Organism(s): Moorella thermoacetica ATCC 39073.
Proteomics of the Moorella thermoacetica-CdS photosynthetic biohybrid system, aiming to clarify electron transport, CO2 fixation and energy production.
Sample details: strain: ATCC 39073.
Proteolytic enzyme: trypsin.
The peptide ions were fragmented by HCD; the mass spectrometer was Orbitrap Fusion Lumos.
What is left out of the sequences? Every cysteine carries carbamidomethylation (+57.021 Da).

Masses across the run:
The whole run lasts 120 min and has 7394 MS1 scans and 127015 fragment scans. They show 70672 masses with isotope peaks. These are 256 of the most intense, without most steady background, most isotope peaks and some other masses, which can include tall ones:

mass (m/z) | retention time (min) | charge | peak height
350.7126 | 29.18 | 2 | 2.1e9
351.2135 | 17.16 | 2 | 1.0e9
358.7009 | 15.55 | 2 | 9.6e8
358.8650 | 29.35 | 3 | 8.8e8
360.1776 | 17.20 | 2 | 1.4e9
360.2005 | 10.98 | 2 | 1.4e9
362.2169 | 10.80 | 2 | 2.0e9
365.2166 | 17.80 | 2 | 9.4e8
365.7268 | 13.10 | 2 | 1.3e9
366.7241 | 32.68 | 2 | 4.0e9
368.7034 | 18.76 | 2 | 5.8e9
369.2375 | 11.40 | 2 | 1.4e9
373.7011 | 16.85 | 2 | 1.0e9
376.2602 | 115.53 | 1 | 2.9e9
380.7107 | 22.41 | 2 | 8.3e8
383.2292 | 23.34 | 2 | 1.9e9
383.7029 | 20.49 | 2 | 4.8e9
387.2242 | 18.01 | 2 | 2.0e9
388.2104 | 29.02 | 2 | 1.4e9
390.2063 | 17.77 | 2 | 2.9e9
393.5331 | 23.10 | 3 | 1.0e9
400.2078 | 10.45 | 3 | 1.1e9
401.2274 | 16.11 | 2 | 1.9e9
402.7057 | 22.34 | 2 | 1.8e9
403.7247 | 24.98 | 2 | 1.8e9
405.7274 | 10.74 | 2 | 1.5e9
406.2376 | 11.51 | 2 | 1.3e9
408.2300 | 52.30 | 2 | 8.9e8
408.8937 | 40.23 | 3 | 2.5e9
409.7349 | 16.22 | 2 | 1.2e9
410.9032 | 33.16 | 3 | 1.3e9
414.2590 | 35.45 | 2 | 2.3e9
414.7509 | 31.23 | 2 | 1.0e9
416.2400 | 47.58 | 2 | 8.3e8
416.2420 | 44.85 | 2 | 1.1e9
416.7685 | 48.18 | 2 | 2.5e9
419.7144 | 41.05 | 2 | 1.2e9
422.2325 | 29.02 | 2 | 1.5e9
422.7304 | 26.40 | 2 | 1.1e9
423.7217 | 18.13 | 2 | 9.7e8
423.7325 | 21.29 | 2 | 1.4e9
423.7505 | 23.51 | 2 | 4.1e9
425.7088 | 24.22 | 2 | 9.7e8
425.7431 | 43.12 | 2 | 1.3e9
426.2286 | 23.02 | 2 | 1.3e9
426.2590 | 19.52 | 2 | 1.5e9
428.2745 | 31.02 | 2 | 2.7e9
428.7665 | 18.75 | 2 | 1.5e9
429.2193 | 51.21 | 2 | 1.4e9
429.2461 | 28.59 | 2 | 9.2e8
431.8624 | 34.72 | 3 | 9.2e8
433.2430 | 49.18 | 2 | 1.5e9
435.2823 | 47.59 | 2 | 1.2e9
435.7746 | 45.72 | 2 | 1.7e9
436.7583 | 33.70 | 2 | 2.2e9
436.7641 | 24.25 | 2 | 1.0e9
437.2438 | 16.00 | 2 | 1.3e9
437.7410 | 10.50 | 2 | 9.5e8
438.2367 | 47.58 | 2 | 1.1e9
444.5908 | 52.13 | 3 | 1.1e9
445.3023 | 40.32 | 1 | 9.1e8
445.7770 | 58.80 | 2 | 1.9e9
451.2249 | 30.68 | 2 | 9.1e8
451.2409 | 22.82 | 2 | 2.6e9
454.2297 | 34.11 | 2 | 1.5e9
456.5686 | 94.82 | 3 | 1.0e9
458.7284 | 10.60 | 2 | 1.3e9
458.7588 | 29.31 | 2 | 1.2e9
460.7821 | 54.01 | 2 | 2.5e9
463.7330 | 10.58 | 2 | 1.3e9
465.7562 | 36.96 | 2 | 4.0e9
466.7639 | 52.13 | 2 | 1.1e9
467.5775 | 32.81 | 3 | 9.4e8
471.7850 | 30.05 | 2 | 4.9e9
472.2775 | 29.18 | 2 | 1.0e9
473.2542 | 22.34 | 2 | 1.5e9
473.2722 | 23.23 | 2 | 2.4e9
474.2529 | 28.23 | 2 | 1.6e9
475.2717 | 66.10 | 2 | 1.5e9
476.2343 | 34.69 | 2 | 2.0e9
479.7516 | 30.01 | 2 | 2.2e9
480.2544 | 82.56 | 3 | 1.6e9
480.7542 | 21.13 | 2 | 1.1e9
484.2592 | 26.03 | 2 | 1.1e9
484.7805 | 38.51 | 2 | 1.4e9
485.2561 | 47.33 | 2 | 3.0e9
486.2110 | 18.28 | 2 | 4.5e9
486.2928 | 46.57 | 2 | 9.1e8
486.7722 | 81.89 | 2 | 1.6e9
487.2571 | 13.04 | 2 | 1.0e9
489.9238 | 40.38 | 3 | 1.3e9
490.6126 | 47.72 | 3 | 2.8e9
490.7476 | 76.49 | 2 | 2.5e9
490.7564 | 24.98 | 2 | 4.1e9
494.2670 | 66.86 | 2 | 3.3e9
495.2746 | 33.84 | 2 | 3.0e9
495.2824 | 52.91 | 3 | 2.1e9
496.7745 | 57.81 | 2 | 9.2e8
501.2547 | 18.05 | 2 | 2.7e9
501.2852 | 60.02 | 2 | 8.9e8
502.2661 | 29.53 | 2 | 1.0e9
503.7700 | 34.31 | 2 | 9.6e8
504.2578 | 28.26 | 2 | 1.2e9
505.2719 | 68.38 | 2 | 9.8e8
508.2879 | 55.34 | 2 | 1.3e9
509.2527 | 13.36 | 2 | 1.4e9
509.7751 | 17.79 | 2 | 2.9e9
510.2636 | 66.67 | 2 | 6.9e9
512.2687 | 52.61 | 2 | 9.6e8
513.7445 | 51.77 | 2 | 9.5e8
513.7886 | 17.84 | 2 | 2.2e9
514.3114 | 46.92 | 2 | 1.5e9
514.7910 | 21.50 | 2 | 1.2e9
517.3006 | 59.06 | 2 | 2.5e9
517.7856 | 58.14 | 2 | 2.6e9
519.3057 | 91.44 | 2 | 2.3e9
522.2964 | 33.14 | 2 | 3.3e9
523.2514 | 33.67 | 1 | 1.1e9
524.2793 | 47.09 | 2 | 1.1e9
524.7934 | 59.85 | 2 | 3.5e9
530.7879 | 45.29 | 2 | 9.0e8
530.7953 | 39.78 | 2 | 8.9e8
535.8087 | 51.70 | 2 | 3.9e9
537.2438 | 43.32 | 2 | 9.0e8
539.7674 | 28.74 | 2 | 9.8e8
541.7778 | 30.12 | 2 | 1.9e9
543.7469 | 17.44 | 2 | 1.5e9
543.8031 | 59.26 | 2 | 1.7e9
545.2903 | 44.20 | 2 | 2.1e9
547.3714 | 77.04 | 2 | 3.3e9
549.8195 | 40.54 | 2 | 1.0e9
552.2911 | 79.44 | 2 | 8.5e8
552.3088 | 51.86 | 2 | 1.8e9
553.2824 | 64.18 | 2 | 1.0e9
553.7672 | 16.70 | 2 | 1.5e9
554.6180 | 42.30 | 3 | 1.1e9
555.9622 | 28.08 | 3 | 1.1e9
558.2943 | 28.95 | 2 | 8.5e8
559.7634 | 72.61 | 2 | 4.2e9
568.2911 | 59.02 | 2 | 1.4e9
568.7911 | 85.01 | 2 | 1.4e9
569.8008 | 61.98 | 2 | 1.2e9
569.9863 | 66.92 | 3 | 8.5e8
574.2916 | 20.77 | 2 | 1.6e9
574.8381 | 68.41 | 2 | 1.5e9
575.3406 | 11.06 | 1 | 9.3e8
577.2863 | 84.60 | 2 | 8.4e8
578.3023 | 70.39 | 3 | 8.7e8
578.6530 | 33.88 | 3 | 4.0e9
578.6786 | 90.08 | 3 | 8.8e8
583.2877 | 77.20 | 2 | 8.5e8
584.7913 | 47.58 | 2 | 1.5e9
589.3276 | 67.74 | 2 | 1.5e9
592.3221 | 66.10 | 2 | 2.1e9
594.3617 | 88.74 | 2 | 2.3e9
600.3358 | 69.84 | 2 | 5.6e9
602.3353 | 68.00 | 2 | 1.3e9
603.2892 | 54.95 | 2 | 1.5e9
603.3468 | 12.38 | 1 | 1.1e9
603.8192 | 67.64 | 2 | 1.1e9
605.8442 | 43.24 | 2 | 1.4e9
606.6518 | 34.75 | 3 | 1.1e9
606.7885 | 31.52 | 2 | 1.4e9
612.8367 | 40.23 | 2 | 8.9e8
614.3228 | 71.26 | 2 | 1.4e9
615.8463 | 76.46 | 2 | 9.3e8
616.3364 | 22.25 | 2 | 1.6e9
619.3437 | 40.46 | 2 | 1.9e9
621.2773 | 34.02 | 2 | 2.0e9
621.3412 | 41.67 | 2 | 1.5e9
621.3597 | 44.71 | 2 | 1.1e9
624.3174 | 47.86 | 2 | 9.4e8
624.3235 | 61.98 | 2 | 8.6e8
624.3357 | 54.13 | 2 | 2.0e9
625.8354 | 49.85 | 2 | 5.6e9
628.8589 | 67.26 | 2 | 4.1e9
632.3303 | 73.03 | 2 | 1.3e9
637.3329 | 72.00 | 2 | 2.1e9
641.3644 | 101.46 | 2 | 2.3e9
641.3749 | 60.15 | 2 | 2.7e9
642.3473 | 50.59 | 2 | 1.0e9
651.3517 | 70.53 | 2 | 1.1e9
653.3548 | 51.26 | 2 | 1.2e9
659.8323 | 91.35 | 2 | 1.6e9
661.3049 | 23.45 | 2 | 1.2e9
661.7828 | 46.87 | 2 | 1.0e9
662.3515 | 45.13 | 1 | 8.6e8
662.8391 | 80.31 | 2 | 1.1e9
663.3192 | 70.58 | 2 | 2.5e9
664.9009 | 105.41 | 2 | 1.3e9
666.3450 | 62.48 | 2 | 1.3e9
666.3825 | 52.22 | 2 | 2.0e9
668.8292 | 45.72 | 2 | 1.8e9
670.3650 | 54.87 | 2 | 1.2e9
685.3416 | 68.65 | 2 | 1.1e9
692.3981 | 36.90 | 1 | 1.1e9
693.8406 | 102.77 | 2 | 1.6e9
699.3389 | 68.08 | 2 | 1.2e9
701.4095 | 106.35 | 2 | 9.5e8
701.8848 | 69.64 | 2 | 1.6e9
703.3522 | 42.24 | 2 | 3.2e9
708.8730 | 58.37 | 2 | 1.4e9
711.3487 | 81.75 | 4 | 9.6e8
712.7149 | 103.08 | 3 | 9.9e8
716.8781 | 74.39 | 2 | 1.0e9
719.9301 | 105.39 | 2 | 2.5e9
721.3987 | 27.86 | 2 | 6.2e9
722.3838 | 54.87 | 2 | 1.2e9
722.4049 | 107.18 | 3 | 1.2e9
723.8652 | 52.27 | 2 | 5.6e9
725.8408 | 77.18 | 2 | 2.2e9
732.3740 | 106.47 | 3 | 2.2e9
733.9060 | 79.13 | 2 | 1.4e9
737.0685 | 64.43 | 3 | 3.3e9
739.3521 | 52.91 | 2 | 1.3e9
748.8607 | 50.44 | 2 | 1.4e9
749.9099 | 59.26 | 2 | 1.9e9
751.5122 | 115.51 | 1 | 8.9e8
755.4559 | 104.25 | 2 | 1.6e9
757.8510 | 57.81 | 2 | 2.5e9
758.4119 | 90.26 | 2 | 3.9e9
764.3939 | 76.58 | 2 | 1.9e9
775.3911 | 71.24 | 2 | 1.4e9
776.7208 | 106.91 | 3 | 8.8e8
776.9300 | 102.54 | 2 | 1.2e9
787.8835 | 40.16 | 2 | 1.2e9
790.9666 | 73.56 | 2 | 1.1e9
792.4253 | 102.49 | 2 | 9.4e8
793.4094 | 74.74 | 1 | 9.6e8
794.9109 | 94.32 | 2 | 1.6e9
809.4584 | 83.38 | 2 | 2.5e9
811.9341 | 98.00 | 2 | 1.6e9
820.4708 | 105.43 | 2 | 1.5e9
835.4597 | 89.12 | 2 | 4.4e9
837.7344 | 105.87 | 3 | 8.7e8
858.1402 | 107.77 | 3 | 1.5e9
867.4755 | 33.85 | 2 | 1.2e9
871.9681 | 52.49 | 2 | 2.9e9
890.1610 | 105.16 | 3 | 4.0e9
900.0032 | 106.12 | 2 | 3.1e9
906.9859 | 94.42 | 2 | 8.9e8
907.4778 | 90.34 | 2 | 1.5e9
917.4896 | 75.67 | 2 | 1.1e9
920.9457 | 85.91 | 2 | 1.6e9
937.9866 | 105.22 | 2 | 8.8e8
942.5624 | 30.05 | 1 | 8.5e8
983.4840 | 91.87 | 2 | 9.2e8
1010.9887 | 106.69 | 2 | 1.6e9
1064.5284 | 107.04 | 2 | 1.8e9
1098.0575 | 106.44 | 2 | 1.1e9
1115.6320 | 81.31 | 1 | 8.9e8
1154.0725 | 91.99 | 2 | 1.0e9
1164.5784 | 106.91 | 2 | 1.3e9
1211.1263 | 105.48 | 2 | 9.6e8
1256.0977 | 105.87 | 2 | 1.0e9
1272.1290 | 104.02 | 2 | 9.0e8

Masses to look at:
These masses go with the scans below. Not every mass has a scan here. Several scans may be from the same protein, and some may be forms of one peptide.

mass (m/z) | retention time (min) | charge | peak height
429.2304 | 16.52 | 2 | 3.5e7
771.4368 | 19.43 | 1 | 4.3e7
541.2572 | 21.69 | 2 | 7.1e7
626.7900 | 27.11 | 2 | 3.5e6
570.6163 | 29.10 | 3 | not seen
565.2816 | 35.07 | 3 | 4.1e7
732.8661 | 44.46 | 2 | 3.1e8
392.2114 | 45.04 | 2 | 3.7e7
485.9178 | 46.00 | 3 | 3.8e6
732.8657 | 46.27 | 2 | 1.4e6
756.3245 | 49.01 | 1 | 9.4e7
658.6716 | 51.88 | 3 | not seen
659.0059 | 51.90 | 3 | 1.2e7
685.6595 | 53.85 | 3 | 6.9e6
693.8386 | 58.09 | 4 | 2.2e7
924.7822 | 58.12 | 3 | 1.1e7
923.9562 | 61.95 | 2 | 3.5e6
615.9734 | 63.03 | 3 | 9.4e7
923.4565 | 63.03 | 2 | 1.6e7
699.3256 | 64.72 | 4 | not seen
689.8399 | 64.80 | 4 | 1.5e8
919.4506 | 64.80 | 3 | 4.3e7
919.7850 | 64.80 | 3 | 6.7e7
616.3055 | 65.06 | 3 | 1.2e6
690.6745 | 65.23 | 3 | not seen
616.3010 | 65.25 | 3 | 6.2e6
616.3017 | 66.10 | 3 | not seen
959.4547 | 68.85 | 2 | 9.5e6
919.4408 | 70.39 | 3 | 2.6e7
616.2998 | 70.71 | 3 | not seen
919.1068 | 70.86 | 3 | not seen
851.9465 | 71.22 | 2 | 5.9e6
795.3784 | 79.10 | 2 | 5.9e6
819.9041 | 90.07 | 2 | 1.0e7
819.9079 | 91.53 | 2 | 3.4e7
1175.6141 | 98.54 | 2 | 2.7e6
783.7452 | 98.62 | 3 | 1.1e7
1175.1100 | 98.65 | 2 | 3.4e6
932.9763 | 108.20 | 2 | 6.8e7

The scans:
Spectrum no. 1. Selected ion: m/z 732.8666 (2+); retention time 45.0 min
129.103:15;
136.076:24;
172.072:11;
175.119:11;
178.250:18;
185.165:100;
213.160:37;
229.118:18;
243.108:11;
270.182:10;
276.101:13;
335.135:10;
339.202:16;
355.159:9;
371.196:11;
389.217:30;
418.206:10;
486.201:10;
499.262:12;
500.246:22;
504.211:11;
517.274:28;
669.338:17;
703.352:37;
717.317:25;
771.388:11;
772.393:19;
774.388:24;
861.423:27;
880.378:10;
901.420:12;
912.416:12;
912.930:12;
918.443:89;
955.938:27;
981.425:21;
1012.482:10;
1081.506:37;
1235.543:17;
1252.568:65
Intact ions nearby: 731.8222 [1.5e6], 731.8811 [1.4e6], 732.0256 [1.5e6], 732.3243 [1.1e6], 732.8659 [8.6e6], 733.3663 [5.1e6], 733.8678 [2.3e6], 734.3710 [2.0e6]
Identified fragments:
389.217  y3
517.274  y4
703.352  y5
774.388  y6
861.423  y7
918.443  y8
1081.506  y9
1252.568  y11
213.160  b2
270.182  b3
129.103  y1-18
499.262  y4-18
500.246  y4-17
901.420  y8-17
1235.543  y11-17
185.165  a2
172.072  internal GN
243.108  internal QN
335.135  internal GNY
136.076  immonium Y
Best match: LVGNYGSAWQNQK
How sure: very strong
Protein: Hydroxylamine reductase (hcp, Q2RM63)

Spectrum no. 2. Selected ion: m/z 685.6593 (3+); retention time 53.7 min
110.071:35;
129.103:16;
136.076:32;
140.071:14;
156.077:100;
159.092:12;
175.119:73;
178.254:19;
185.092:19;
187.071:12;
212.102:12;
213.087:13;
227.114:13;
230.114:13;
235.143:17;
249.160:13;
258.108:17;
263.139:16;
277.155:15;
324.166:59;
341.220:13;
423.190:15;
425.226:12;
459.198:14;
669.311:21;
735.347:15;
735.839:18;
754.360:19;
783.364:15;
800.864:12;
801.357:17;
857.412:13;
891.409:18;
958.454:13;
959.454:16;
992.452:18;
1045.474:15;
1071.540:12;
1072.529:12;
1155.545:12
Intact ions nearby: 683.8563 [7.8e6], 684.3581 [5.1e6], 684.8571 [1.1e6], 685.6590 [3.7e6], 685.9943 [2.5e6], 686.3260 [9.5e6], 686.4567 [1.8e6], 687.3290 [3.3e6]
Identified fragments:
156.077  y1
227.114  y2
324.166  y3
754.360  y7
891.409  y8
992.452  y9
1155.545  y10
230.114  b2
212.102  b2-18
213.087  b2-17
669.311  b7-18
783.364  b8-18
1045.474  b10-18
735.347  b14-18^2
735.839  b14-17^2
800.864  b15-18^2
801.357  b15-17^2
857.412  b16-18^2
187.071  internal EG
235.143  internal VY-28
263.139  internal VY
459.198  internal YTHG
110.071  immonium H
136.076  immonium Y
Best match: QTEGTGINVYTHGEMLPAH
How sure: strong
Protein: Hydroxylamine reductase (hcp, Q2RM63)

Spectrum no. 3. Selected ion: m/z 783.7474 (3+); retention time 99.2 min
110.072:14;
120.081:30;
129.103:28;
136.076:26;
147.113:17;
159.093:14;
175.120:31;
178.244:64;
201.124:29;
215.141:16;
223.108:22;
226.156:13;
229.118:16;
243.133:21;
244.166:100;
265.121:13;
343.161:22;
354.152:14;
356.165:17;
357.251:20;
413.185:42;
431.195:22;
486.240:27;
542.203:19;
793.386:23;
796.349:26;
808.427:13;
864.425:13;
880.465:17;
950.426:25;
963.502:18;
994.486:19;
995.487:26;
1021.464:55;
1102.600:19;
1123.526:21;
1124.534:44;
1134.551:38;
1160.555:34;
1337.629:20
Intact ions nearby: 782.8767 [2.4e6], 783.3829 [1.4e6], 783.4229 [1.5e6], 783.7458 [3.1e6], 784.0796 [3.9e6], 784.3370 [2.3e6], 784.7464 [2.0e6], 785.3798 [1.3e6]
Identified fragments:
147.113  y1
244.166  y2
357.251  y3
1102.600  y10
796.349  b6
950.426  b8
1021.464  b9
1134.551  b10
129.103  y1-18
226.156  y2-18
120.081  immonium F
Best match: KEFEDFPGAILGTTNCVLIPK
How sure: strong
Protein: Hydroxylamine reductase (hcp, Q2RM63)
Likely also present: DLGGVEDAYEEVLR, charge 2, m/z 782.88; its peaks: y1 175.120, b2 229.118, b4 343.161, y6 808.427, y8 994.486, y9 1123.526

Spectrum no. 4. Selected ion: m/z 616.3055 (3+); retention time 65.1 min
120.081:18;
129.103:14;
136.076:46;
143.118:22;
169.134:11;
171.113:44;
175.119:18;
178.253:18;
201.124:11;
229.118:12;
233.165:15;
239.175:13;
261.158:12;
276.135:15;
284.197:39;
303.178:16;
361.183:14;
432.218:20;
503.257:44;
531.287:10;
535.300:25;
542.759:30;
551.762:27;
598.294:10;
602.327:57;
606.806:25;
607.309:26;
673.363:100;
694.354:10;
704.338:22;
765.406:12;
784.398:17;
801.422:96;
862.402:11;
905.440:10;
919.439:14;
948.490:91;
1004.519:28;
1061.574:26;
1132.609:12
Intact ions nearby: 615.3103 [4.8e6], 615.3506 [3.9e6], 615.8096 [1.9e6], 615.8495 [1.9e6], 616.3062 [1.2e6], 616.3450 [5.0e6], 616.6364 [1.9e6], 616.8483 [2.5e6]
Identified fragments:
704.338  y5
862.402  y7
919.439  y8
765.406  b7
129.103  y1-18
120.081  immonium F
136.076  immonium Y
Best match: FPHLVGNYGSAWQN(+0.98)QK
How sure: very weak
Alternatives: FPHLVGNYGSAWQNQ(+0.98)K [very weak]; FPHLVGNYGSAWQ(+0.98)NQK [very weak]; LGEGTGAALAMCIVEGAAR [very weak]
Protein: Hydroxylamine reductase (hcp, Q2RM63), if the peptide is right

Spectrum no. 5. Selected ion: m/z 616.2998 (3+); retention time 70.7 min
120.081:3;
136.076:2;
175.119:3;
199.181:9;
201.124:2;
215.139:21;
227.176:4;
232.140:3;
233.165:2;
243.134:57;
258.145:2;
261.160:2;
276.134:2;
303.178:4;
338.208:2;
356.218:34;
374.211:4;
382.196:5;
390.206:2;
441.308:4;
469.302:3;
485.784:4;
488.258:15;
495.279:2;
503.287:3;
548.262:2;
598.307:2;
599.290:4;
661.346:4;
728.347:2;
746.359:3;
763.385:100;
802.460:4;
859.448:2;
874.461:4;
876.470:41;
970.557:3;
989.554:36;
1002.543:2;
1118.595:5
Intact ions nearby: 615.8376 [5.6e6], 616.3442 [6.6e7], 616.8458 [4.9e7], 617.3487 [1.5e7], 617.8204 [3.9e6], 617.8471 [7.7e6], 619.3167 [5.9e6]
Identified fragments: none
Best match: unidentified

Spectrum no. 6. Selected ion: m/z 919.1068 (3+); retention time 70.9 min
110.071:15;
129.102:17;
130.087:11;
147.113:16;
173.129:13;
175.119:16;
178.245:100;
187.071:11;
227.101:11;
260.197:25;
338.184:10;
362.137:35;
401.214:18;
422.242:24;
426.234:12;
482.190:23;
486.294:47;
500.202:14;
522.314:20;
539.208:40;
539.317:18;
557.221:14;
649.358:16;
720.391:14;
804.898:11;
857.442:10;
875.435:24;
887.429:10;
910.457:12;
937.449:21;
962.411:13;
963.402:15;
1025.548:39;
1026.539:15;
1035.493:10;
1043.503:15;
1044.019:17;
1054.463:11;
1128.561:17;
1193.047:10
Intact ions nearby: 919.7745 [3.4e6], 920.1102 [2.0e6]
Identified fragments:
147.113  y1
260.197  y2
486.294  y4
649.358  y5
720.391  y6
857.442  y7
1025.548  y9
804.898  y14^2
1043.503  y18^2
1128.561  y20^2
500.202  b5
557.221  b6
129.102  y1-18
130.087  y1-17
482.190  b5-18
539.208  b6-18
187.071  internal EG
227.101  internal PE
110.071  immonium H
Best match: (-17.03)-QTEGTGINVYTHGEM(+15.99)LPAHAYPELK
How sure: strong
Protein: Hydroxylamine reductase (hcp, Q2RM63)

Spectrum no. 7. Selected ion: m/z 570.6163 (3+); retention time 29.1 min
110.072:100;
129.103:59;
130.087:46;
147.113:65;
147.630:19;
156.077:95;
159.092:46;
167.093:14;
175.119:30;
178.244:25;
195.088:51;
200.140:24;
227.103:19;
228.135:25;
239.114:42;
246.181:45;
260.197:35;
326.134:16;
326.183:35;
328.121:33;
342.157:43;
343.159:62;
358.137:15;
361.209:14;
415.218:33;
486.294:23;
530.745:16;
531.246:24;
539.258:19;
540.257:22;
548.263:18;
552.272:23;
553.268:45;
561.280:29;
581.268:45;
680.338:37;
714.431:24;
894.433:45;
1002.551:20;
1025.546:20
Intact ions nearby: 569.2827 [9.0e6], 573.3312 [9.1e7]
Against scan 6, the neutral mass is about 1045.47 Da lighter. Recurring here: scan 6's y1, y2, y4 and y9.
Identified fragments:
147.113  y1
260.197  y2
486.294  y4
1025.546  y9
239.114  b2
531.246  b10^2
129.103  y1-18
130.087  y1-17
540.257  internal PAHAY
110.072  immonium H
Best match: THGEM(+15.99)LPAHAYPELK
How sure: strong
Protein: Hydroxylamine reductase (hcp, Q2RM63)

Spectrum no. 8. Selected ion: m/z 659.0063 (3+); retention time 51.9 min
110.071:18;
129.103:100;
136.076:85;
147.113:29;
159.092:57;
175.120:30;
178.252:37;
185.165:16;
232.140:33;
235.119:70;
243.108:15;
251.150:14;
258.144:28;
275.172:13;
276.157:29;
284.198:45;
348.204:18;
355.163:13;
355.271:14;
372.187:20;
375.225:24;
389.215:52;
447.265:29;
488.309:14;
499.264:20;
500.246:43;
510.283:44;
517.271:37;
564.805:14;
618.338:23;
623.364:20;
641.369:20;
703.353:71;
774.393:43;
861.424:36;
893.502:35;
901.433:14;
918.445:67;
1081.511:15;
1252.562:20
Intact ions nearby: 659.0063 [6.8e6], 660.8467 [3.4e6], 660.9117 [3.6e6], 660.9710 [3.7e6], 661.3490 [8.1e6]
Identified fragments:
147.113  y1
275.172  y2
389.215  y3
517.271  y4
703.353  y5
774.393  y6
861.424  y7
918.445  y8
1081.511  y9
1252.562  y11
510.283  b4
623.364  b5
893.502  b8
129.103  y1-18
258.144  y2-17
372.187  y3-17
499.264  y4-18
500.246  y4-17
235.119  internal PH
243.108  internal QN
251.150  internal HL
348.204  internal PHL
618.338  internal PHLVGN
110.071  immonium H
136.076  immonium Y
159.092  immonium W
Best match: KFPHLVGNYGSAWQNQK picked at isotope +1
How sure: very strong
Protein: Hydroxylamine reductase (hcp, Q2RM63)

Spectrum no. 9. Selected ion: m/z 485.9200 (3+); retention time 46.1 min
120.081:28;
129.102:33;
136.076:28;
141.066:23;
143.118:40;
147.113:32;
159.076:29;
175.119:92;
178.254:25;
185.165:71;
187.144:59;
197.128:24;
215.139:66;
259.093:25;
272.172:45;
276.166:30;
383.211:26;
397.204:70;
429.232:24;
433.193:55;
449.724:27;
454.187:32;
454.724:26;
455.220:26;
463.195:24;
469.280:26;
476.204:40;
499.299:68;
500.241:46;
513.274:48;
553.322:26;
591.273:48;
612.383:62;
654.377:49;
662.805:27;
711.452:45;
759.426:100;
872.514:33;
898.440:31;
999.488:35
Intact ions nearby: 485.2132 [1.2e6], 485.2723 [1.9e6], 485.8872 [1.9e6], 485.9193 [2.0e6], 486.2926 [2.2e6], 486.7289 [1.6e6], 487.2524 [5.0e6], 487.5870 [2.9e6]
Identified fragments:
147.113  y1
429.232  y7^2
513.274  y9^2
129.102  y1-18
159.076  a2
136.076  immonium Y
Best match: GEMLPAHAYPELK
How sure: very weak
Protein: Hydroxylamine reductase (hcp, Q2RM63), if the peptide is right

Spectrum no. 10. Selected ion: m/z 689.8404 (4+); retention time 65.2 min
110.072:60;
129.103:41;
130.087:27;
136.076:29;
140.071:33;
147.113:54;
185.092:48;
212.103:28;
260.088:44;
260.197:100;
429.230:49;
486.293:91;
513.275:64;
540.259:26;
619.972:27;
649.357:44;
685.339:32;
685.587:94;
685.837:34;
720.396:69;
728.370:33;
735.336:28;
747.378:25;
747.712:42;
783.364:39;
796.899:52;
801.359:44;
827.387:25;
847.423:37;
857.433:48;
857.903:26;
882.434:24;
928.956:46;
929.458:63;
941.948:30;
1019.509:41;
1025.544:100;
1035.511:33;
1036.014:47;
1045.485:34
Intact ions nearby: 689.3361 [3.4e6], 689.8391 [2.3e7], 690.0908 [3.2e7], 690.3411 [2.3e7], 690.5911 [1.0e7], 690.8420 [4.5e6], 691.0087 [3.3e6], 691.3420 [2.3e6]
Relative to scan 6, the neutral mass is about 1.03 Da heavier. Shared peaks include that scan's y1, y2, y4, y5, y6 and y9.
Identified fragments:
147.113  y1
260.197  y2
486.293  y4
649.357  y5
720.396  y6
429.230  y7^2
1025.544  y9
513.275  y9^2
728.370  y13^2
796.899  y14^2
847.423  y15^2
928.956  y16^2
1035.511  y18^2
747.378  y20^3
129.103  y1-18
130.087  y1-17
212.103  b2-18
783.364  b8-18
882.434  b9-18
735.336  b14-18^2
685.339  precursor-18^4
685.587  precursor-17^4
540.259  internal PAHAY
110.072  immonium H
136.076  immonium Y
685.837  precursor-17^4 13C
747.712  y20^3 13C
929.458  y16^2 13C
1036.014  y18^2 13C
Best match: QTEGTGINVYTHGEMLPAHAYPELK
How sure: very strong
Protein: Hydroxylamine reductase (hcp, Q2RM63)

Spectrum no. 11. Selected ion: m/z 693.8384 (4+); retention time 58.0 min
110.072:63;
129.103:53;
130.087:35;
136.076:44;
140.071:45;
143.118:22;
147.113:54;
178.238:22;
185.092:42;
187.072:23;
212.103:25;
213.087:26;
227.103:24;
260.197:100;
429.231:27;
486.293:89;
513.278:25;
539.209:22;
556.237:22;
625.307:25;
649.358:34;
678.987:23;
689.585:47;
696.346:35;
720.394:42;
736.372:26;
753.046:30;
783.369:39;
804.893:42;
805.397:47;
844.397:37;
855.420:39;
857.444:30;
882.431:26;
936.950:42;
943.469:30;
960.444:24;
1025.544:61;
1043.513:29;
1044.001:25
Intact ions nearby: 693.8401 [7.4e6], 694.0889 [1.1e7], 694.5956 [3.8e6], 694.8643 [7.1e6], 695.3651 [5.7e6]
Against scan 10, the neutral mass is about 15.99 Da heavier. Shared peaks include scan 10's y1, y2, y4, y5, y6, y7^2, y9 and y9^2. Moved by the same mass, divided by the ion's charge: that scan's y13^2 to 736.372, y14^2 to 804.893, y15^2 to 855.420, y16^2 to 936.950, y18^2 to 1043.513.
Identified fragments:
147.113  y1
260.197  y2
486.293  y4
649.358  y5
720.394  y6
857.444  y7
429.231  y7^2
1025.544  y9
513.278  y9^2
736.372  y13^2
804.893  y14^2
855.420  y15^2
936.950  y16^2
1043.513  y18^2
805.397  y22^3
129.103  y1-18
130.087  y1-17
212.103  b2-18
213.087  b2-17
556.237  b6-18
783.369  b8-18
882.431  b9-18
689.585  precursor-17^4
187.072  internal EG
227.103  internal PE
110.072  immonium H
136.076  immonium Y
Best match: QTEGTGINVYTHGEM(+15.99)LPAHAYPELK
How sure: very strong
Protein: Hydroxylamine reductase (hcp, Q2RM63)

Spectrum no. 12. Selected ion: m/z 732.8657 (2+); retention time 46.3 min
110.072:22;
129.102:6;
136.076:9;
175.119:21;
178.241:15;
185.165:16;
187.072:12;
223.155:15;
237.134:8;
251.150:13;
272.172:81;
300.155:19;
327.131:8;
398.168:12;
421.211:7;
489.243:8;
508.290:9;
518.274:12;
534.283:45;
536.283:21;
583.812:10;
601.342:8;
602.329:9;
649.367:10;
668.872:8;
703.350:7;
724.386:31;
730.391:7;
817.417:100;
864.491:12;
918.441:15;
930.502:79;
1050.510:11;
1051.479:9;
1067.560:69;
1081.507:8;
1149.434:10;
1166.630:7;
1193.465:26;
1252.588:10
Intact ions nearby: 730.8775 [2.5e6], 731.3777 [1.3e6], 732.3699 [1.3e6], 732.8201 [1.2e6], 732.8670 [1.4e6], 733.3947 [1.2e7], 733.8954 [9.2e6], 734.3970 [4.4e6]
Same precursor as scan 1. The peaks in common include that scan's y5, y8, y9 and y11.
Identified fragments:
703.350  y5
918.441  y8
1081.507  y9
1252.588  y11
129.102  y1-18
185.165  a2
136.076  immonium Y
Best match: LVGNYGSAWQNQK
How sure: strong
Protein: Hydroxylamine reductase (hcp, Q2RM63)

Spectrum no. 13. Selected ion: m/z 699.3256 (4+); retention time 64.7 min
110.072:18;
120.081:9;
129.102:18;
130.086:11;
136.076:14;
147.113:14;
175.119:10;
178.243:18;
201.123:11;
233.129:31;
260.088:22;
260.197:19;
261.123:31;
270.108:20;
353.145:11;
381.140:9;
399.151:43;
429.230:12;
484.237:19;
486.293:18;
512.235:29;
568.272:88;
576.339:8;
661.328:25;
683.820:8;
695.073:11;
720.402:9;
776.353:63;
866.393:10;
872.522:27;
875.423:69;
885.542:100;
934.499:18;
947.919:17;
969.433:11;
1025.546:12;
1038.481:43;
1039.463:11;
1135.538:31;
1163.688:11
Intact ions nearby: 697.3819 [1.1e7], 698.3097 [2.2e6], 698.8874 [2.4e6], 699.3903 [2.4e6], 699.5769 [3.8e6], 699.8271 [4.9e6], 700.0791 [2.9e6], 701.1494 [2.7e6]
Identified fragments:
147.113  y1
260.197  y2
486.293  y4
720.402  y6
429.230  y7^2
1025.546  y9
866.393  y15^2
947.919  y16^2
969.433  b18^2
129.102  y1-18
130.086  y1-17
399.151  b4-17
695.073  precursor-17^4
110.072  immonium H
136.076  immonium Y
Best match: QTEGTGINVYTHGEMLPAHAYPELK + a calcium ion in place of two protons (+37.947 Da) (site open)
How sure: weak
Protein: Hydroxylamine reductase (hcp, Q2RM63), if the peptide is right

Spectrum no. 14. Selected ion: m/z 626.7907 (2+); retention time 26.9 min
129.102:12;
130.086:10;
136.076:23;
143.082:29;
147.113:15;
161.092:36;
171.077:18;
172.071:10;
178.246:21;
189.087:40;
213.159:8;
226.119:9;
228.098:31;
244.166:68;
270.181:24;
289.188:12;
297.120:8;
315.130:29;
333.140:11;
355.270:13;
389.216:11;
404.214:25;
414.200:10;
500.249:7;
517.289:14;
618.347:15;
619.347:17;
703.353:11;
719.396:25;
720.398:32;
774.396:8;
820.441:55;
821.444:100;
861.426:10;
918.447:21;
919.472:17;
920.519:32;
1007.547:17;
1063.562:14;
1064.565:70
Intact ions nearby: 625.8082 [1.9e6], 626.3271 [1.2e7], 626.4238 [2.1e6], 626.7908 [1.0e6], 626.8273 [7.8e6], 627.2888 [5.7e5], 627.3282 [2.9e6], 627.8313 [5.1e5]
Relative to scan 1, the neutral mass is about 212.15 Da lighter. Shared peaks include that scan's y3, y5, y6, y7 and y8.
Identified fragments:
147.113  y1
389.216  y3
703.353  y5
774.396  y6
861.426  y7
918.447  y8
172.071  b2
129.102  y1-18
130.086  y1-17
500.249  y4-17
136.076  immonium Y
Best match: GNYGSAWQNQK
How sure: strong
Protein: Hydroxylamine reductase (hcp, Q2RM63)

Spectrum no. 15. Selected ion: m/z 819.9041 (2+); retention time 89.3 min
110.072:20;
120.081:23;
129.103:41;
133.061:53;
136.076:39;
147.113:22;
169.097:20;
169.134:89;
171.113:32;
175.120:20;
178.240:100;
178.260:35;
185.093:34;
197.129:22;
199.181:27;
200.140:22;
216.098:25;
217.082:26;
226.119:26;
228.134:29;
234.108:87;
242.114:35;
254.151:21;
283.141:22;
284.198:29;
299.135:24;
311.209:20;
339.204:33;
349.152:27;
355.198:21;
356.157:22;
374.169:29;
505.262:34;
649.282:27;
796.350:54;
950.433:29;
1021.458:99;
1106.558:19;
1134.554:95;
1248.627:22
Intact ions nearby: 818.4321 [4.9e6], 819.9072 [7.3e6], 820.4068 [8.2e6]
Relative to scan 3, the neutral mass is about 710.43 Da lighter. The peaks in common include that scan's b6, b8, b9 and b10.
Identified fragments:
133.061  y1
234.108  y2
505.262  y5
649.282  b5
796.350  b6
950.433  b8
1021.458  b9
1134.554  b10
216.098  y2-18
217.082  y2-17
374.169  y4-18
1106.558  a10
226.119  internal PGA
284.198  internal ILG
339.204  internal PGAI
120.081  immonium F
Best match: KEFEDFPGAILGTTN
How sure: very strong
Protein: Hydroxylamine reductase (hcp, Q2RM63)

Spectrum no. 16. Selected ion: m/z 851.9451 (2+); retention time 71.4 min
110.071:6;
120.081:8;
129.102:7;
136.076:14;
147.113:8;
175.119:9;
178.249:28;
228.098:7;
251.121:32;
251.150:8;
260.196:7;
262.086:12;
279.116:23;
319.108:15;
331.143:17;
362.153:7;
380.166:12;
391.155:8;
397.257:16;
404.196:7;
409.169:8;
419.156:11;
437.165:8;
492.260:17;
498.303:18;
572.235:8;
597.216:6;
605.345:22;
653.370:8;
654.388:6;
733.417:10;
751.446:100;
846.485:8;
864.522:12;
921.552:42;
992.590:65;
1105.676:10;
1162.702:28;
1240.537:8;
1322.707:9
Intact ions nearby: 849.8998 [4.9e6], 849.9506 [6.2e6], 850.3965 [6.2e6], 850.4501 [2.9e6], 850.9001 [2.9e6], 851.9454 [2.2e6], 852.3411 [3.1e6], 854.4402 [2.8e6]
Identified fragments:
147.113  y1
260.196  y2
397.257  y3
498.303  y4
654.388  y6
751.446  y7
864.522  y8
921.552  y9
992.590  y10
1105.676  y11
1162.702  y12
279.116  b2
380.166  b3
597.216  b5
129.102  y1-18
362.153  b3-18
251.121  a2
251.150  internal HI
262.086  internal TC
319.108  internal TCG
331.143  internal CGI
492.260  internal PGVTH
110.071  immonium H
120.081  immonium F
Best match: MFTCGIAGLPGVTHIK picked at isotope +1
How sure: very strong
Protein: Hydroxylamine reductase (hcp, Q2RM63)

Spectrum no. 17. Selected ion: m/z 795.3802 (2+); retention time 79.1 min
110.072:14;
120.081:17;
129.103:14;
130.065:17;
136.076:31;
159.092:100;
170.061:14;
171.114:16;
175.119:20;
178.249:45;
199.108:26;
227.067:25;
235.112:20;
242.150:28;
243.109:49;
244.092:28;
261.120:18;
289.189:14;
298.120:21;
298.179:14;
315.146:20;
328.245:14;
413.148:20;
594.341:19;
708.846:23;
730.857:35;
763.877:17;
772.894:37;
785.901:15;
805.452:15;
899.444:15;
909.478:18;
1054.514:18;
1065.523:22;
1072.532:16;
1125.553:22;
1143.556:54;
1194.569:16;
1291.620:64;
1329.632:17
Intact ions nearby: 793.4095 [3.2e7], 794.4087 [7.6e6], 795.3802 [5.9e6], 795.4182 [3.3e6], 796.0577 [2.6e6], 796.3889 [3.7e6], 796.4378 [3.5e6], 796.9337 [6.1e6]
Identified fragments:
261.120  y2
594.341  b5
1072.532  b10
1143.556  b11
1329.632  b12
243.109  y2-18
244.092  y2-17
1054.514  b10-18
1125.553  b11-18
110.072  immonium H
120.081  immonium F
136.076  immonium Y
159.092  immonium W
Best match: FPHLVGNYGSAWQN
How sure: strong
Protein: Hydroxylamine reductase (hcp, Q2RM63)

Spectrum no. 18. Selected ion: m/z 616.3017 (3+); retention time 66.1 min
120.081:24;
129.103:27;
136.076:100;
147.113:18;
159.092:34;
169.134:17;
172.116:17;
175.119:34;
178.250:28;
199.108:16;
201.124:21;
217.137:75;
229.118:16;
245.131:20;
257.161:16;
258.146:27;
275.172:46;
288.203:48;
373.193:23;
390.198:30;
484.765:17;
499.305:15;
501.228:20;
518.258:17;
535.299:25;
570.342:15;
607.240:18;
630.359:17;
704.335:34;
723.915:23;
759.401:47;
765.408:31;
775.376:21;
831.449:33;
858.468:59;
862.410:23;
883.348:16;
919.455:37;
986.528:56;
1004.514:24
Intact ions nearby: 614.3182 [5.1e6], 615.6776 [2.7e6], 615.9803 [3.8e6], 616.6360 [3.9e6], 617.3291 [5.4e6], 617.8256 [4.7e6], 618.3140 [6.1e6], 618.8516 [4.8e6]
Identified fragments:
147.113  y1
275.172  y2
390.198  y3
518.258  y4
704.335  y5
775.376  y6
862.410  y7
245.131  b2
765.408  b7
129.103  y1-18
257.161  y2-18
258.146  y2-17
501.228  y4-17
217.137  a2
120.081  immonium F
136.076  immonium Y
159.092  immonium W
Best match: FPHLVGNYGSAWQN(+0.98)QK
How sure: very strong
Protein: Hydroxylamine reductase (hcp, Q2RM63)

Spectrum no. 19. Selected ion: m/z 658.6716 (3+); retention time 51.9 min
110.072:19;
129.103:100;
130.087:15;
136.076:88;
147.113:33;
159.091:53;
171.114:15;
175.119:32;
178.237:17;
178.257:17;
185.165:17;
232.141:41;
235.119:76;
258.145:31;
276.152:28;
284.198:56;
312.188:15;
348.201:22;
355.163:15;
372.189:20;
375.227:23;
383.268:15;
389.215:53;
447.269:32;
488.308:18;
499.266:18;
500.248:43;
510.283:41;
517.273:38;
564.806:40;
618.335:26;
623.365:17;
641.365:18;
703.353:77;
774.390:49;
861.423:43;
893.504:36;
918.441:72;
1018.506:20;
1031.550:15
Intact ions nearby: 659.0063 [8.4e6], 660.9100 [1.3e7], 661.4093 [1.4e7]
Compared with scan 1, this peptide measures about 509.27 Da heavier. Recurring here: scan 1's y3, y4, y5, y6, y7 and y8.
Identified fragments:
147.113  y1
389.215  y3
517.273  y4
703.353  y5
774.390  y6
861.423  y7
918.441  y8
510.283  b4
623.365  b5
312.188  b5^2
893.504  b8
129.103  y1-18
130.087  y1-17
258.145  y2-17
372.189  y3-17
499.266  y4-18
500.248  y4-17
235.119  internal PH
348.201  internal PHL
447.269  internal PHLV
618.335  internal PHLVGN
110.072  immonium H
136.076  immonium Y
159.091  immonium W
Best match: KFPHLVGNYGSAWQNQK
How sure: very strong
Protein: Hydroxylamine reductase (hcp, Q2RM63)

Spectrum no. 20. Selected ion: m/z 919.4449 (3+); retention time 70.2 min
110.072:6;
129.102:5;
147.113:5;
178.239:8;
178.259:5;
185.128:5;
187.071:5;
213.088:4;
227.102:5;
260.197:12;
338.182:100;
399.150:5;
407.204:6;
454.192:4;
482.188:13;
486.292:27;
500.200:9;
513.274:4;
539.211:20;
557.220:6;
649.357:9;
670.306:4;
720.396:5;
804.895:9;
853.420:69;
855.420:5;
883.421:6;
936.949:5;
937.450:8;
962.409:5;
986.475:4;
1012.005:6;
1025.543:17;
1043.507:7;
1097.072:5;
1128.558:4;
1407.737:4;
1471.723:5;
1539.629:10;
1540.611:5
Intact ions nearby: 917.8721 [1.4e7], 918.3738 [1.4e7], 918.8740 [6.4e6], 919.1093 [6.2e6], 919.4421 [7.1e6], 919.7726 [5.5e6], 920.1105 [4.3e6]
Same neutral mass as scan 10, at another charge, but 5 min later. The peaks in common include scan 10's y1, y2, y4, y5, y6, y9 and y9^2.
Identified fragments:
147.113  y1
260.197  y2
486.292  y4
649.357  y5
720.396  y6
1025.543  y9
513.274  y9^2
129.102  y1-18
213.088  b2-17
399.150  b4-17
500.200  b5-17
557.220  b6-17
670.306  b7-17
883.421  b9-17
110.072  immonium H
Best match: QTEGTGINVYTHGEMLPAHAYPELK
How sure: strong
Protein: Hydroxylamine reductase (hcp, Q2RM63)

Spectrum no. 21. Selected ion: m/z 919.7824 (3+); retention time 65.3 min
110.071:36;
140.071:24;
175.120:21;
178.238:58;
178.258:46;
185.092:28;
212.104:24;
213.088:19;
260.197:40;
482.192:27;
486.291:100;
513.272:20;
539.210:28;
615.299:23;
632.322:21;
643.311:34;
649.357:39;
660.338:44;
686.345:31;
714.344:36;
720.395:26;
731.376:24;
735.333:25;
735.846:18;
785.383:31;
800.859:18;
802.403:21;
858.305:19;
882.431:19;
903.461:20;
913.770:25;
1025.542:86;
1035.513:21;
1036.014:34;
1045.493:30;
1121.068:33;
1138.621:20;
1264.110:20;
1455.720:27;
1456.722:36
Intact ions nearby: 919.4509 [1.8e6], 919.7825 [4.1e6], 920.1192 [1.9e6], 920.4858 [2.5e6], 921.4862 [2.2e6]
Identified fragments:
260.197  y2
486.291  y4
649.357  y5
720.395  y6
1025.542  y9
513.272  y9^2
1138.621  y10
1455.720  y13
1035.513  y18^2
1264.110  y23^2
632.322  y5-17
212.104  b2-18
213.088  b2-17
882.431  b9-18
1045.493  b10-18
735.333  b14-18^2
800.859  b15-18^2
913.770  precursor-17^3
110.071  immonium H
1036.014  y18^2 13C
1456.722  y13 13C
Best match: QTEGTGINVYTHGEMLPAHAYPELK picked at isotope +1
How sure: strong
Protein: Hydroxylamine reductase (hcp, Q2RM63)

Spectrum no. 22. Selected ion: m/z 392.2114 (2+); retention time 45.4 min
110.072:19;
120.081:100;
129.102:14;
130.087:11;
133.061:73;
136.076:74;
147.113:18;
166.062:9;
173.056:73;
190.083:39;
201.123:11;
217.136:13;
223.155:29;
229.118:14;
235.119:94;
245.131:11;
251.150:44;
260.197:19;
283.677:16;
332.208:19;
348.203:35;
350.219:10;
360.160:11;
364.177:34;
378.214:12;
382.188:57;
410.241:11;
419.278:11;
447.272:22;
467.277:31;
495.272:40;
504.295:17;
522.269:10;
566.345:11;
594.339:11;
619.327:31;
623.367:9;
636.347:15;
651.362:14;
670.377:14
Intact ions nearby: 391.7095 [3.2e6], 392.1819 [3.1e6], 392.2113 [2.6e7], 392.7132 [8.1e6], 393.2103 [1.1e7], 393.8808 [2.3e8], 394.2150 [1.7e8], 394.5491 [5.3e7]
Identified fragments:
133.061  y1
190.083  y2
636.347  y6
245.131  b2
382.188  b3
495.272  b4
594.339  b5
651.362  b6
173.056  y2-17
522.269  y5-17
364.177  b3-18
217.136  a2
467.277  a4
566.345  a5
623.367  a6
223.155  internal HL-28
235.119  internal PH
251.150  internal HL
348.203  internal PHL
350.219  internal HLV
447.272  internal PHLV
504.295  internal PHLVG
110.072  immonium H
120.081  immonium F
Best match: FPHLVGN
How sure: very strong
Protein: Hydroxylamine reductase (hcp, Q2RM63)

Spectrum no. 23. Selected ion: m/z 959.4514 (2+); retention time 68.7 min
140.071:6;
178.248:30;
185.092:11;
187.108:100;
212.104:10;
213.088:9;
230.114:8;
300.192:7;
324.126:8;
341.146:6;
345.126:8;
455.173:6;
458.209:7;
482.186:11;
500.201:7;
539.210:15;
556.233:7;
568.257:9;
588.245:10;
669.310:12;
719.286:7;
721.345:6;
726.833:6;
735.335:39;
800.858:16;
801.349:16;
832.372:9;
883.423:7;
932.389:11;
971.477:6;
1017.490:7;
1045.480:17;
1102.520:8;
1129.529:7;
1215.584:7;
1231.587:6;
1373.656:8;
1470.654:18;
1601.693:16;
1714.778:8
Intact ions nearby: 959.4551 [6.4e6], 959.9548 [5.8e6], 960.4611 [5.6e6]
Identified fragments:
187.108  y2
300.192  y3
1231.587  y11
230.114  b2
212.104  b2-18
213.088  b2-17
341.146  b3-18
500.201  b5-17
556.233  b6-18
669.310  b7-18
883.423  b9-17
1045.480  b10-18
1470.654  b14-17
735.335  b14-18^2
1601.693  b15-17
800.858  b15-18^2
801.349  b15-17^2
1714.778  b16-17
455.173  internal HGEM
Best match: QTEGTGINVYTHGEMLPA
How sure: weak
Protein: Hydroxylamine reductase (hcp, Q2RM63), if the peptide is right

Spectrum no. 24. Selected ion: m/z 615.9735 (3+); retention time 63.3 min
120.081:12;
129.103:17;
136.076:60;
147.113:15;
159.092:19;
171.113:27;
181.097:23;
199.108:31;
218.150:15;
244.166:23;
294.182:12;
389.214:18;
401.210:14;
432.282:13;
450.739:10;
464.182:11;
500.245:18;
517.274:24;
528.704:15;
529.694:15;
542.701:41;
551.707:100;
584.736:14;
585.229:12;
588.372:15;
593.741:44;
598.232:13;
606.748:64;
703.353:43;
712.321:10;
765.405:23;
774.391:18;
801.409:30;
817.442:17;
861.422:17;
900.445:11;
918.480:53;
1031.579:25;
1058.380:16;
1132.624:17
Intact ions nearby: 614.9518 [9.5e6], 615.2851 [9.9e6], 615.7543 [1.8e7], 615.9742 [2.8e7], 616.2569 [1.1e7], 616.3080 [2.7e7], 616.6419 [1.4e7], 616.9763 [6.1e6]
Against scan 18, the neutral mass is about 0.98 Da lighter. The peaks in common include that scan's b7 and y1. Shifted by that mass: that scan's y3 to 389.214, y4 to 517.274, y5 to 703.353, y6 to 774.391, y7 to 861.422.
Identified fragments:
147.113  y1
389.214  y3
517.274  y4
703.353  y5
774.391  y6
861.422  y7
765.405  b7
129.103  y1-18
500.245  y4-17
120.081  immonium F
136.076  immonium Y
159.092  immonium W
Best match: FPHLVGNYGSAWQNQK
How sure: very strong
Protein: Hydroxylamine reductase (hcp, Q2RM63)

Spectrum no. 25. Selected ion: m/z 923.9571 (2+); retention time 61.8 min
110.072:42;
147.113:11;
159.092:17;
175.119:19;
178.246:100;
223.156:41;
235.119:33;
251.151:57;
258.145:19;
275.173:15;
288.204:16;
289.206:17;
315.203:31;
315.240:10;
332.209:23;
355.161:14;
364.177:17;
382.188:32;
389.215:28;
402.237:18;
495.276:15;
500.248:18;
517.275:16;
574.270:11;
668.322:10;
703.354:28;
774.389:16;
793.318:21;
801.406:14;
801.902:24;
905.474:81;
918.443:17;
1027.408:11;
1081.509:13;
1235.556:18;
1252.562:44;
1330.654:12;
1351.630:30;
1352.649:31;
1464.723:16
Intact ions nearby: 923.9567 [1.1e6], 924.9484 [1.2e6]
Identified fragments:
147.113  y1
275.173  y2
389.215  y3
517.275  y4
703.354  y5
774.389  y6
918.443  y8
1081.509  y9
1252.562  y11
1351.630  y12
1464.723  y13
801.406  y14^2
382.188  b3
495.276  b4
258.145  y2-17
500.248  y4-17
1235.556  y11-17
364.177  b3-18
223.156  internal HL-28
235.119  internal PH
251.151  internal HL
110.072  immonium H
159.092  immonium W
801.902  y14^2 13C
Best match: FPHLVGNYGSAWQNQK picked at isotope +1
How sure: very strong
Protein: Hydroxylamine reductase (hcp, Q2RM63)

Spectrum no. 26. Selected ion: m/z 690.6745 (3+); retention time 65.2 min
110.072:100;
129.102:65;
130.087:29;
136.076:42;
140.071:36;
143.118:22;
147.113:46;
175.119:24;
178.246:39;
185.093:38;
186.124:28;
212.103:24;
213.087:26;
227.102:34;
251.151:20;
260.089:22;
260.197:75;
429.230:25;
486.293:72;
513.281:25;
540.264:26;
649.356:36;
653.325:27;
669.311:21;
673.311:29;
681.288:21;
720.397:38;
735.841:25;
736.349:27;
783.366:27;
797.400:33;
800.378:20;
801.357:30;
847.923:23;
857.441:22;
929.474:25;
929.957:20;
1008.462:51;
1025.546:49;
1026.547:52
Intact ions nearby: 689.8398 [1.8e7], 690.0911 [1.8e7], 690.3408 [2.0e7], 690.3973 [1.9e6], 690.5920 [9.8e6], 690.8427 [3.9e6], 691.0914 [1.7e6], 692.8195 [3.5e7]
Relative to scan 20, the neutral mass is about 686.31 Da lighter. Recurring here: scan 20's y1, y2, y4, y5, y6, y9 and y9^2.
Identified fragments:
147.113  y1
260.197  y2
486.293  y4
649.356  y5
720.397  y6
857.441  y7
429.230  y7^2
1025.546  y9
513.281  y9^2
801.357  b7
129.102  y1-18
130.087  y1-17
186.124  a2
227.102  internal PE
110.072  immonium H
136.076  immonium Y
1026.547  y9 13C
Best match: NVYTHGEMLPAHAYPELK
How sure: strong
Protein: Hydroxylamine reductase (hcp, Q2RM63)

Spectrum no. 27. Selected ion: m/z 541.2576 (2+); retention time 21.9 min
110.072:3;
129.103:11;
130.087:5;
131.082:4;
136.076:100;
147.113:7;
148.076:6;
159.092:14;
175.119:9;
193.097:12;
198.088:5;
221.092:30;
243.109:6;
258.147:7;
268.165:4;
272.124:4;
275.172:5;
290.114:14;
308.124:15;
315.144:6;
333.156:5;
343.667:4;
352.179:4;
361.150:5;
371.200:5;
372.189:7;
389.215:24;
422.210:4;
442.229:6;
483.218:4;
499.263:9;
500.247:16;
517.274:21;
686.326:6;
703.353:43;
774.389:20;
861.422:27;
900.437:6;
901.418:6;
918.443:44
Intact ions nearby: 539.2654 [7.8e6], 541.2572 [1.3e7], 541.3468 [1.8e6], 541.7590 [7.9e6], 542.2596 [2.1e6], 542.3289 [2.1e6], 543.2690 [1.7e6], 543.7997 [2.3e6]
Against scan 14, this peptide measures about 171.07 Da lighter. The peaks in common include scan 14's y1, y3, y5, y6, y7 and y8.
Identified fragments:
147.113  y1
275.172  y2
389.215  y3
517.274  y4
703.353  y5
352.179  y5^2
774.389  y6
861.422  y7
918.443  y8
221.092  b2
308.124  b3
129.103  y1-18
130.087  y1-17
258.147  y2-17
372.189  y3-17
499.263  y4-18
500.247  y4-17
686.326  y5-17
343.667  y5-17^2
422.210  y7-18^2
900.437  y8-18
901.418  y8-17
290.114  b3-18
361.150  b4-18
193.097  a2
243.109  internal QN
315.144  internal WQ
136.076  immonium Y
159.092  immonium W
Best match: YGSAWQNQK
How sure: very strong
Protein: Hydroxylamine reductase (hcp, Q2RM63)

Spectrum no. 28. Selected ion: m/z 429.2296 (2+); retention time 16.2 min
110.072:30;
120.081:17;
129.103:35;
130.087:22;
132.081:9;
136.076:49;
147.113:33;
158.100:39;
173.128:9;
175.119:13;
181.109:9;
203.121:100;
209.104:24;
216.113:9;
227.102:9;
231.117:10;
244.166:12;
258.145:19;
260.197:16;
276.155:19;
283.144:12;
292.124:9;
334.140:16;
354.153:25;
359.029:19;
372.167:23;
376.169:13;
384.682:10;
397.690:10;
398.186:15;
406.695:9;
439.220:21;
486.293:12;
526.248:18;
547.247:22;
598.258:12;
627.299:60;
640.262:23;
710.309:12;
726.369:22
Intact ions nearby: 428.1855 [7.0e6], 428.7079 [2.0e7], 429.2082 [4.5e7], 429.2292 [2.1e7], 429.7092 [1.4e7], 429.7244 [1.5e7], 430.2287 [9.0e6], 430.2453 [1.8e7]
Relative to scan 26, the neutral mass is about 1212.56 Da lighter. The peaks in common include scan 26's y1, y2 and y4.
Identified fragments:
147.113  y1
260.197  y2
486.293  y4
209.104  b2
372.167  b3
598.258  b5
129.103  y1-18
130.087  y1-17
354.153  b3-18
181.109  a2
110.072  immonium H
136.076  immonium Y
Best match: HAYPELK
How sure: strong
Protein: Hydroxylamine reductase (hcp, Q2RM63)

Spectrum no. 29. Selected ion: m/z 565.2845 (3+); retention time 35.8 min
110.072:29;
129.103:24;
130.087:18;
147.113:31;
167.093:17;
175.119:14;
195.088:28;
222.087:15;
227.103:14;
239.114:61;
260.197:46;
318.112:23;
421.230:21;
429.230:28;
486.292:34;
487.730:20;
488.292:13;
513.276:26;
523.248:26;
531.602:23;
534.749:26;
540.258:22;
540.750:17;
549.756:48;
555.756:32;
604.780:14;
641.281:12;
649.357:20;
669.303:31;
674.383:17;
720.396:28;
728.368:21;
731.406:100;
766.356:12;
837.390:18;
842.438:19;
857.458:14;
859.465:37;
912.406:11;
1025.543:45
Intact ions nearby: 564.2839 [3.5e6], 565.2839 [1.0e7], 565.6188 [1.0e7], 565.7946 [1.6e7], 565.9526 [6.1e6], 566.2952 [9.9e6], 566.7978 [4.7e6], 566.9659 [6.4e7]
Compared with scan 7, this peptide measures about 16.00 Da lighter. Recurring here: scan 7's b2, y1, y2, y4 and y9. Shifted by that mass, divided by the ion's charge: that scan's b10^2 to 523.248.
Identified fragments:
147.113  y1
260.197  y2
486.292  y4
649.357  y5
720.396  y6
857.458  y7
429.230  y7^2
1025.543  y9
513.276  y9^2
728.368  y13^2
531.602  y14^3
239.114  b2
669.303  b6
766.356  b7
837.390  b8
487.730  b9^2
523.248  b10^2
604.780  b11^2
129.103  y1-18
130.087  y1-17
167.093  internal HG-28
195.088  internal HG
227.103  internal PE
318.112  internal GEM
540.258  internal PAHAY
110.072  immonium H
Best match: THGEMLPAHAYPELK
How sure: very strong
Protein: Hydroxylamine reductase (hcp, Q2RM63)

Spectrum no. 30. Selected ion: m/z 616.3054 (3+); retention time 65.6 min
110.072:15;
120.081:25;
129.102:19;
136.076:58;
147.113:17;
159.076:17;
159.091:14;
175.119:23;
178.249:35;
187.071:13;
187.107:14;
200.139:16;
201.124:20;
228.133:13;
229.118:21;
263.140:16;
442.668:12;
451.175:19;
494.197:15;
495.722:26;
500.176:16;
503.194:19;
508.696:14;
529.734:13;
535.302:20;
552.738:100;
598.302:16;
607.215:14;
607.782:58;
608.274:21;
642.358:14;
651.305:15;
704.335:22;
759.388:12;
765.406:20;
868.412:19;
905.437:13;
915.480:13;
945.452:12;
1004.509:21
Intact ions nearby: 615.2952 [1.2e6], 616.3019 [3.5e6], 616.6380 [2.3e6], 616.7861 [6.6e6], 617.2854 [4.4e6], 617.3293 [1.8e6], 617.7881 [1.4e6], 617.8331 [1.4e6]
Identified fragments:
147.113  y1
765.406  b7
129.102  y1-18
110.072  immonium H
120.081  immonium F
136.076  immonium Y
159.091  immonium W
Best match: FPHLVGNYGSAWQNQK picked at isotope +1
How sure: very weak
Alternatives: FPHLVGNYGSAWQN(+0.98)QK [very weak]; FPHLVGNYGSAWQNQ(+0.98)K [very weak]; FPHLVGNYGSAWQ(+0.98)NQK [very weak]
Protein: Hydroxylamine reductase (hcp, Q2RM63), if the peptide is right

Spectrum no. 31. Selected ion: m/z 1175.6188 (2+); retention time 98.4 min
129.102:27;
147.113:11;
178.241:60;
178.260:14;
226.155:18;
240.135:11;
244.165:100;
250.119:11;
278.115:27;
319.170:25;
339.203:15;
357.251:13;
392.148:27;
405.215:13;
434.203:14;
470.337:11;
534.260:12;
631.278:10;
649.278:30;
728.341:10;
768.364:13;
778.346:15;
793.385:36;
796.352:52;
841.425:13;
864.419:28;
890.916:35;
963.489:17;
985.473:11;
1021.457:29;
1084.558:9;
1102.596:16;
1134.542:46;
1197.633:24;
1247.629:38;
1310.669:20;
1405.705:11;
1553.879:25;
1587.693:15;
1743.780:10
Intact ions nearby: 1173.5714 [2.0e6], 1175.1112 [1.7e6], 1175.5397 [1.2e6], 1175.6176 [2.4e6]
Identified fragments:
147.113  y1
244.165  y2
357.251  y3
470.337  y4
1102.596  y10
1553.879  y15
405.215  b3
534.260  b4
649.278  b5
796.352  b6
1021.457  b9
1134.542  b10
1247.629  b11
1405.705  b13
890.916  b16^2
129.102  y1-18
226.155  y2-18
240.135  b2-18
631.278  b5-18
778.346  b6-18
339.203  internal PGAI
392.148  internal FED
Best match: KEFEDFPGAILGTTNCVLIPK picked at isotope +1
How sure: very strong
Protein: Hydroxylamine reductase (hcp, Q2RM63)

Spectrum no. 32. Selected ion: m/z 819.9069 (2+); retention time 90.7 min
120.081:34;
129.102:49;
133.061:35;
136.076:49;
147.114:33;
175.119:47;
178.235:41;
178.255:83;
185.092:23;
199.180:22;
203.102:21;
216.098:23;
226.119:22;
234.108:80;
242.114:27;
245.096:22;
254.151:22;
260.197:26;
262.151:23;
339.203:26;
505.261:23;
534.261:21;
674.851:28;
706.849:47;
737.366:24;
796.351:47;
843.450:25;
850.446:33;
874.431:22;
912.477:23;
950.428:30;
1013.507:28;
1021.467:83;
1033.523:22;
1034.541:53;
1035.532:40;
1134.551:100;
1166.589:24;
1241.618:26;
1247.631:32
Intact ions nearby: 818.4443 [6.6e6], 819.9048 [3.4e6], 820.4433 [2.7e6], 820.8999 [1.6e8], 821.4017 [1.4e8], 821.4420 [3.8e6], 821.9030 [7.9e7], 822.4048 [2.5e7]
Same precursor as scan 15. The peaks in common include that scan's b6, b8, b9, b10, y1, y2 and y5.
Identified fragments:
133.061  y1
234.108  y2
505.261  y5
843.450  y9
534.261  b4
796.351  b6
950.428  b8
1021.467  b9
1134.551  b10
1247.631  b11
216.098  y2-18
226.119  internal PGA
339.203  internal PGAI
120.081  immonium F
Best match: KEFEDFPGAILGTTN
How sure: very strong
Protein: Hydroxylamine reductase (hcp, Q2RM63)

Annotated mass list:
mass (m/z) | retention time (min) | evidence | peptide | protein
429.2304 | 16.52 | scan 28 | HAYPELK | hcp
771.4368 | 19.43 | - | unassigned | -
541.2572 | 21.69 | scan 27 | YGSAWQNQK | hcp
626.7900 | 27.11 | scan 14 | GNYGSAWQNQK | hcp
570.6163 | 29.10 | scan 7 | THGEM(+15.99)LPAHAYPELK | hcp
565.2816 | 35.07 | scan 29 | THGEMLPAHAYPELK | hcp
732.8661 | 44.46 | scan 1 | LVGNYGSAWQNQK | hcp
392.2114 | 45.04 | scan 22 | FPHLVGN | hcp
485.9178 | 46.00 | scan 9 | GEMLPAHAYPELK (only a guess) | hcp, if the peptide is right
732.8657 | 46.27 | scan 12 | LVGNYGSAWQNQK | hcp
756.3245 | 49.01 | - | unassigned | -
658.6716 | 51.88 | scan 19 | KFPHLVGNYGSAWQNQK | hcp
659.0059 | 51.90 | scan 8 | KFPHLVGNYGSAWQNQK picked at isotope +1 | hcp
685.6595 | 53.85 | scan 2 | QTEGTGINVYTHGEMLPAH | hcp
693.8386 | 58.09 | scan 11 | QTEGTGINVYTHGEM(+15.99)LPAHAYPELK | hcp
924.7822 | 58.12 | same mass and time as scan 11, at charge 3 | QTEGTGINVYTHGEM(+15.99)LPAHAYPELK | hcp
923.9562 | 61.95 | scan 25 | FPHLVGNYGSAWQNQK picked at isotope +1 | hcp
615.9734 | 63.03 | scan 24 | FPHLVGNYGSAWQNQK | hcp
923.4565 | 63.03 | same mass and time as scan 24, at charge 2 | FPHLVGNYGSAWQNQK | hcp
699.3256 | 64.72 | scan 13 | QTEGTGINVYTHGEMLPAHAYPELK, carrying a calcium ion in place of two protons (+37.947 Da) at an undetermined site (only a guess) | hcp, if the peptide is right
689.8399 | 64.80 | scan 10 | QTEGTGINVYTHGEMLPAHAYPELK | hcp
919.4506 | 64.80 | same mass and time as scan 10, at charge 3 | QTEGTGINVYTHGEMLPAHAYPELK | hcp
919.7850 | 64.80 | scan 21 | QTEGTGINVYTHGEMLPAHAYPELK picked at isotope +1 | hcp
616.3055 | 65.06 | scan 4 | FPHLVGNYGSAWQN(+0.98)QK (only a guess) | hcp, if the peptide is right
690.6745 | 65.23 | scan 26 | NVYTHGEMLPAHAYPELK | hcp
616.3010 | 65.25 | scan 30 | FPHLVGNYGSAWQNQK picked at isotope +1 (only a guess) | hcp, if the peptide is right
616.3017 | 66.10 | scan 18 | FPHLVGNYGSAWQN(+0.98)QK | hcp
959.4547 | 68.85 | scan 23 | QTEGTGINVYTHGEMLPA (uncertain) | hcp, if the peptide is right
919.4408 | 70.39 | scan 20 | QTEGTGINVYTHGEMLPAHAYPELK | hcp
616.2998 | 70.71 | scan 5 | unassigned | -
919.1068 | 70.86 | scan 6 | (-17.03)-QTEGTGINVYTHGEM(+15.99)LPAHAYPELK | hcp
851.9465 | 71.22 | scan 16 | MFTCGIAGLPGVTHIK picked at isotope +1 | hcp
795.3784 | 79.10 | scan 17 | FPHLVGNYGSAWQN | hcp
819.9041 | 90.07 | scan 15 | KEFEDFPGAILGTTN | hcp
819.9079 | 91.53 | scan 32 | KEFEDFPGAILGTTN | hcp
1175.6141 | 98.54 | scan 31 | KEFEDFPGAILGTTNCVLIPK picked at isotope +1 | hcp
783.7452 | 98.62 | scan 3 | KEFEDFPGAILGTTNCVLIPK | hcp
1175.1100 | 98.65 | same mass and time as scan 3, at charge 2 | KEFEDFPGAILGTTNCVLIPK | hcp
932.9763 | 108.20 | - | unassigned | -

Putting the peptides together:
- Scans 1, 2, 3, 6, 7, 8, 10, 11, 12, 14, 15, 16, 17, 18, 19, 20, 21, 22, 24, 25, 26, 27, 28, 29, 31 and 32: 15 peptides of Hydroxylamine reductase (hcp, Q2RM63). These scans cover residues 140-202 and 209-224 of its 427 residues. Scans 4, 9, 13, 23 and 30 may belong here too.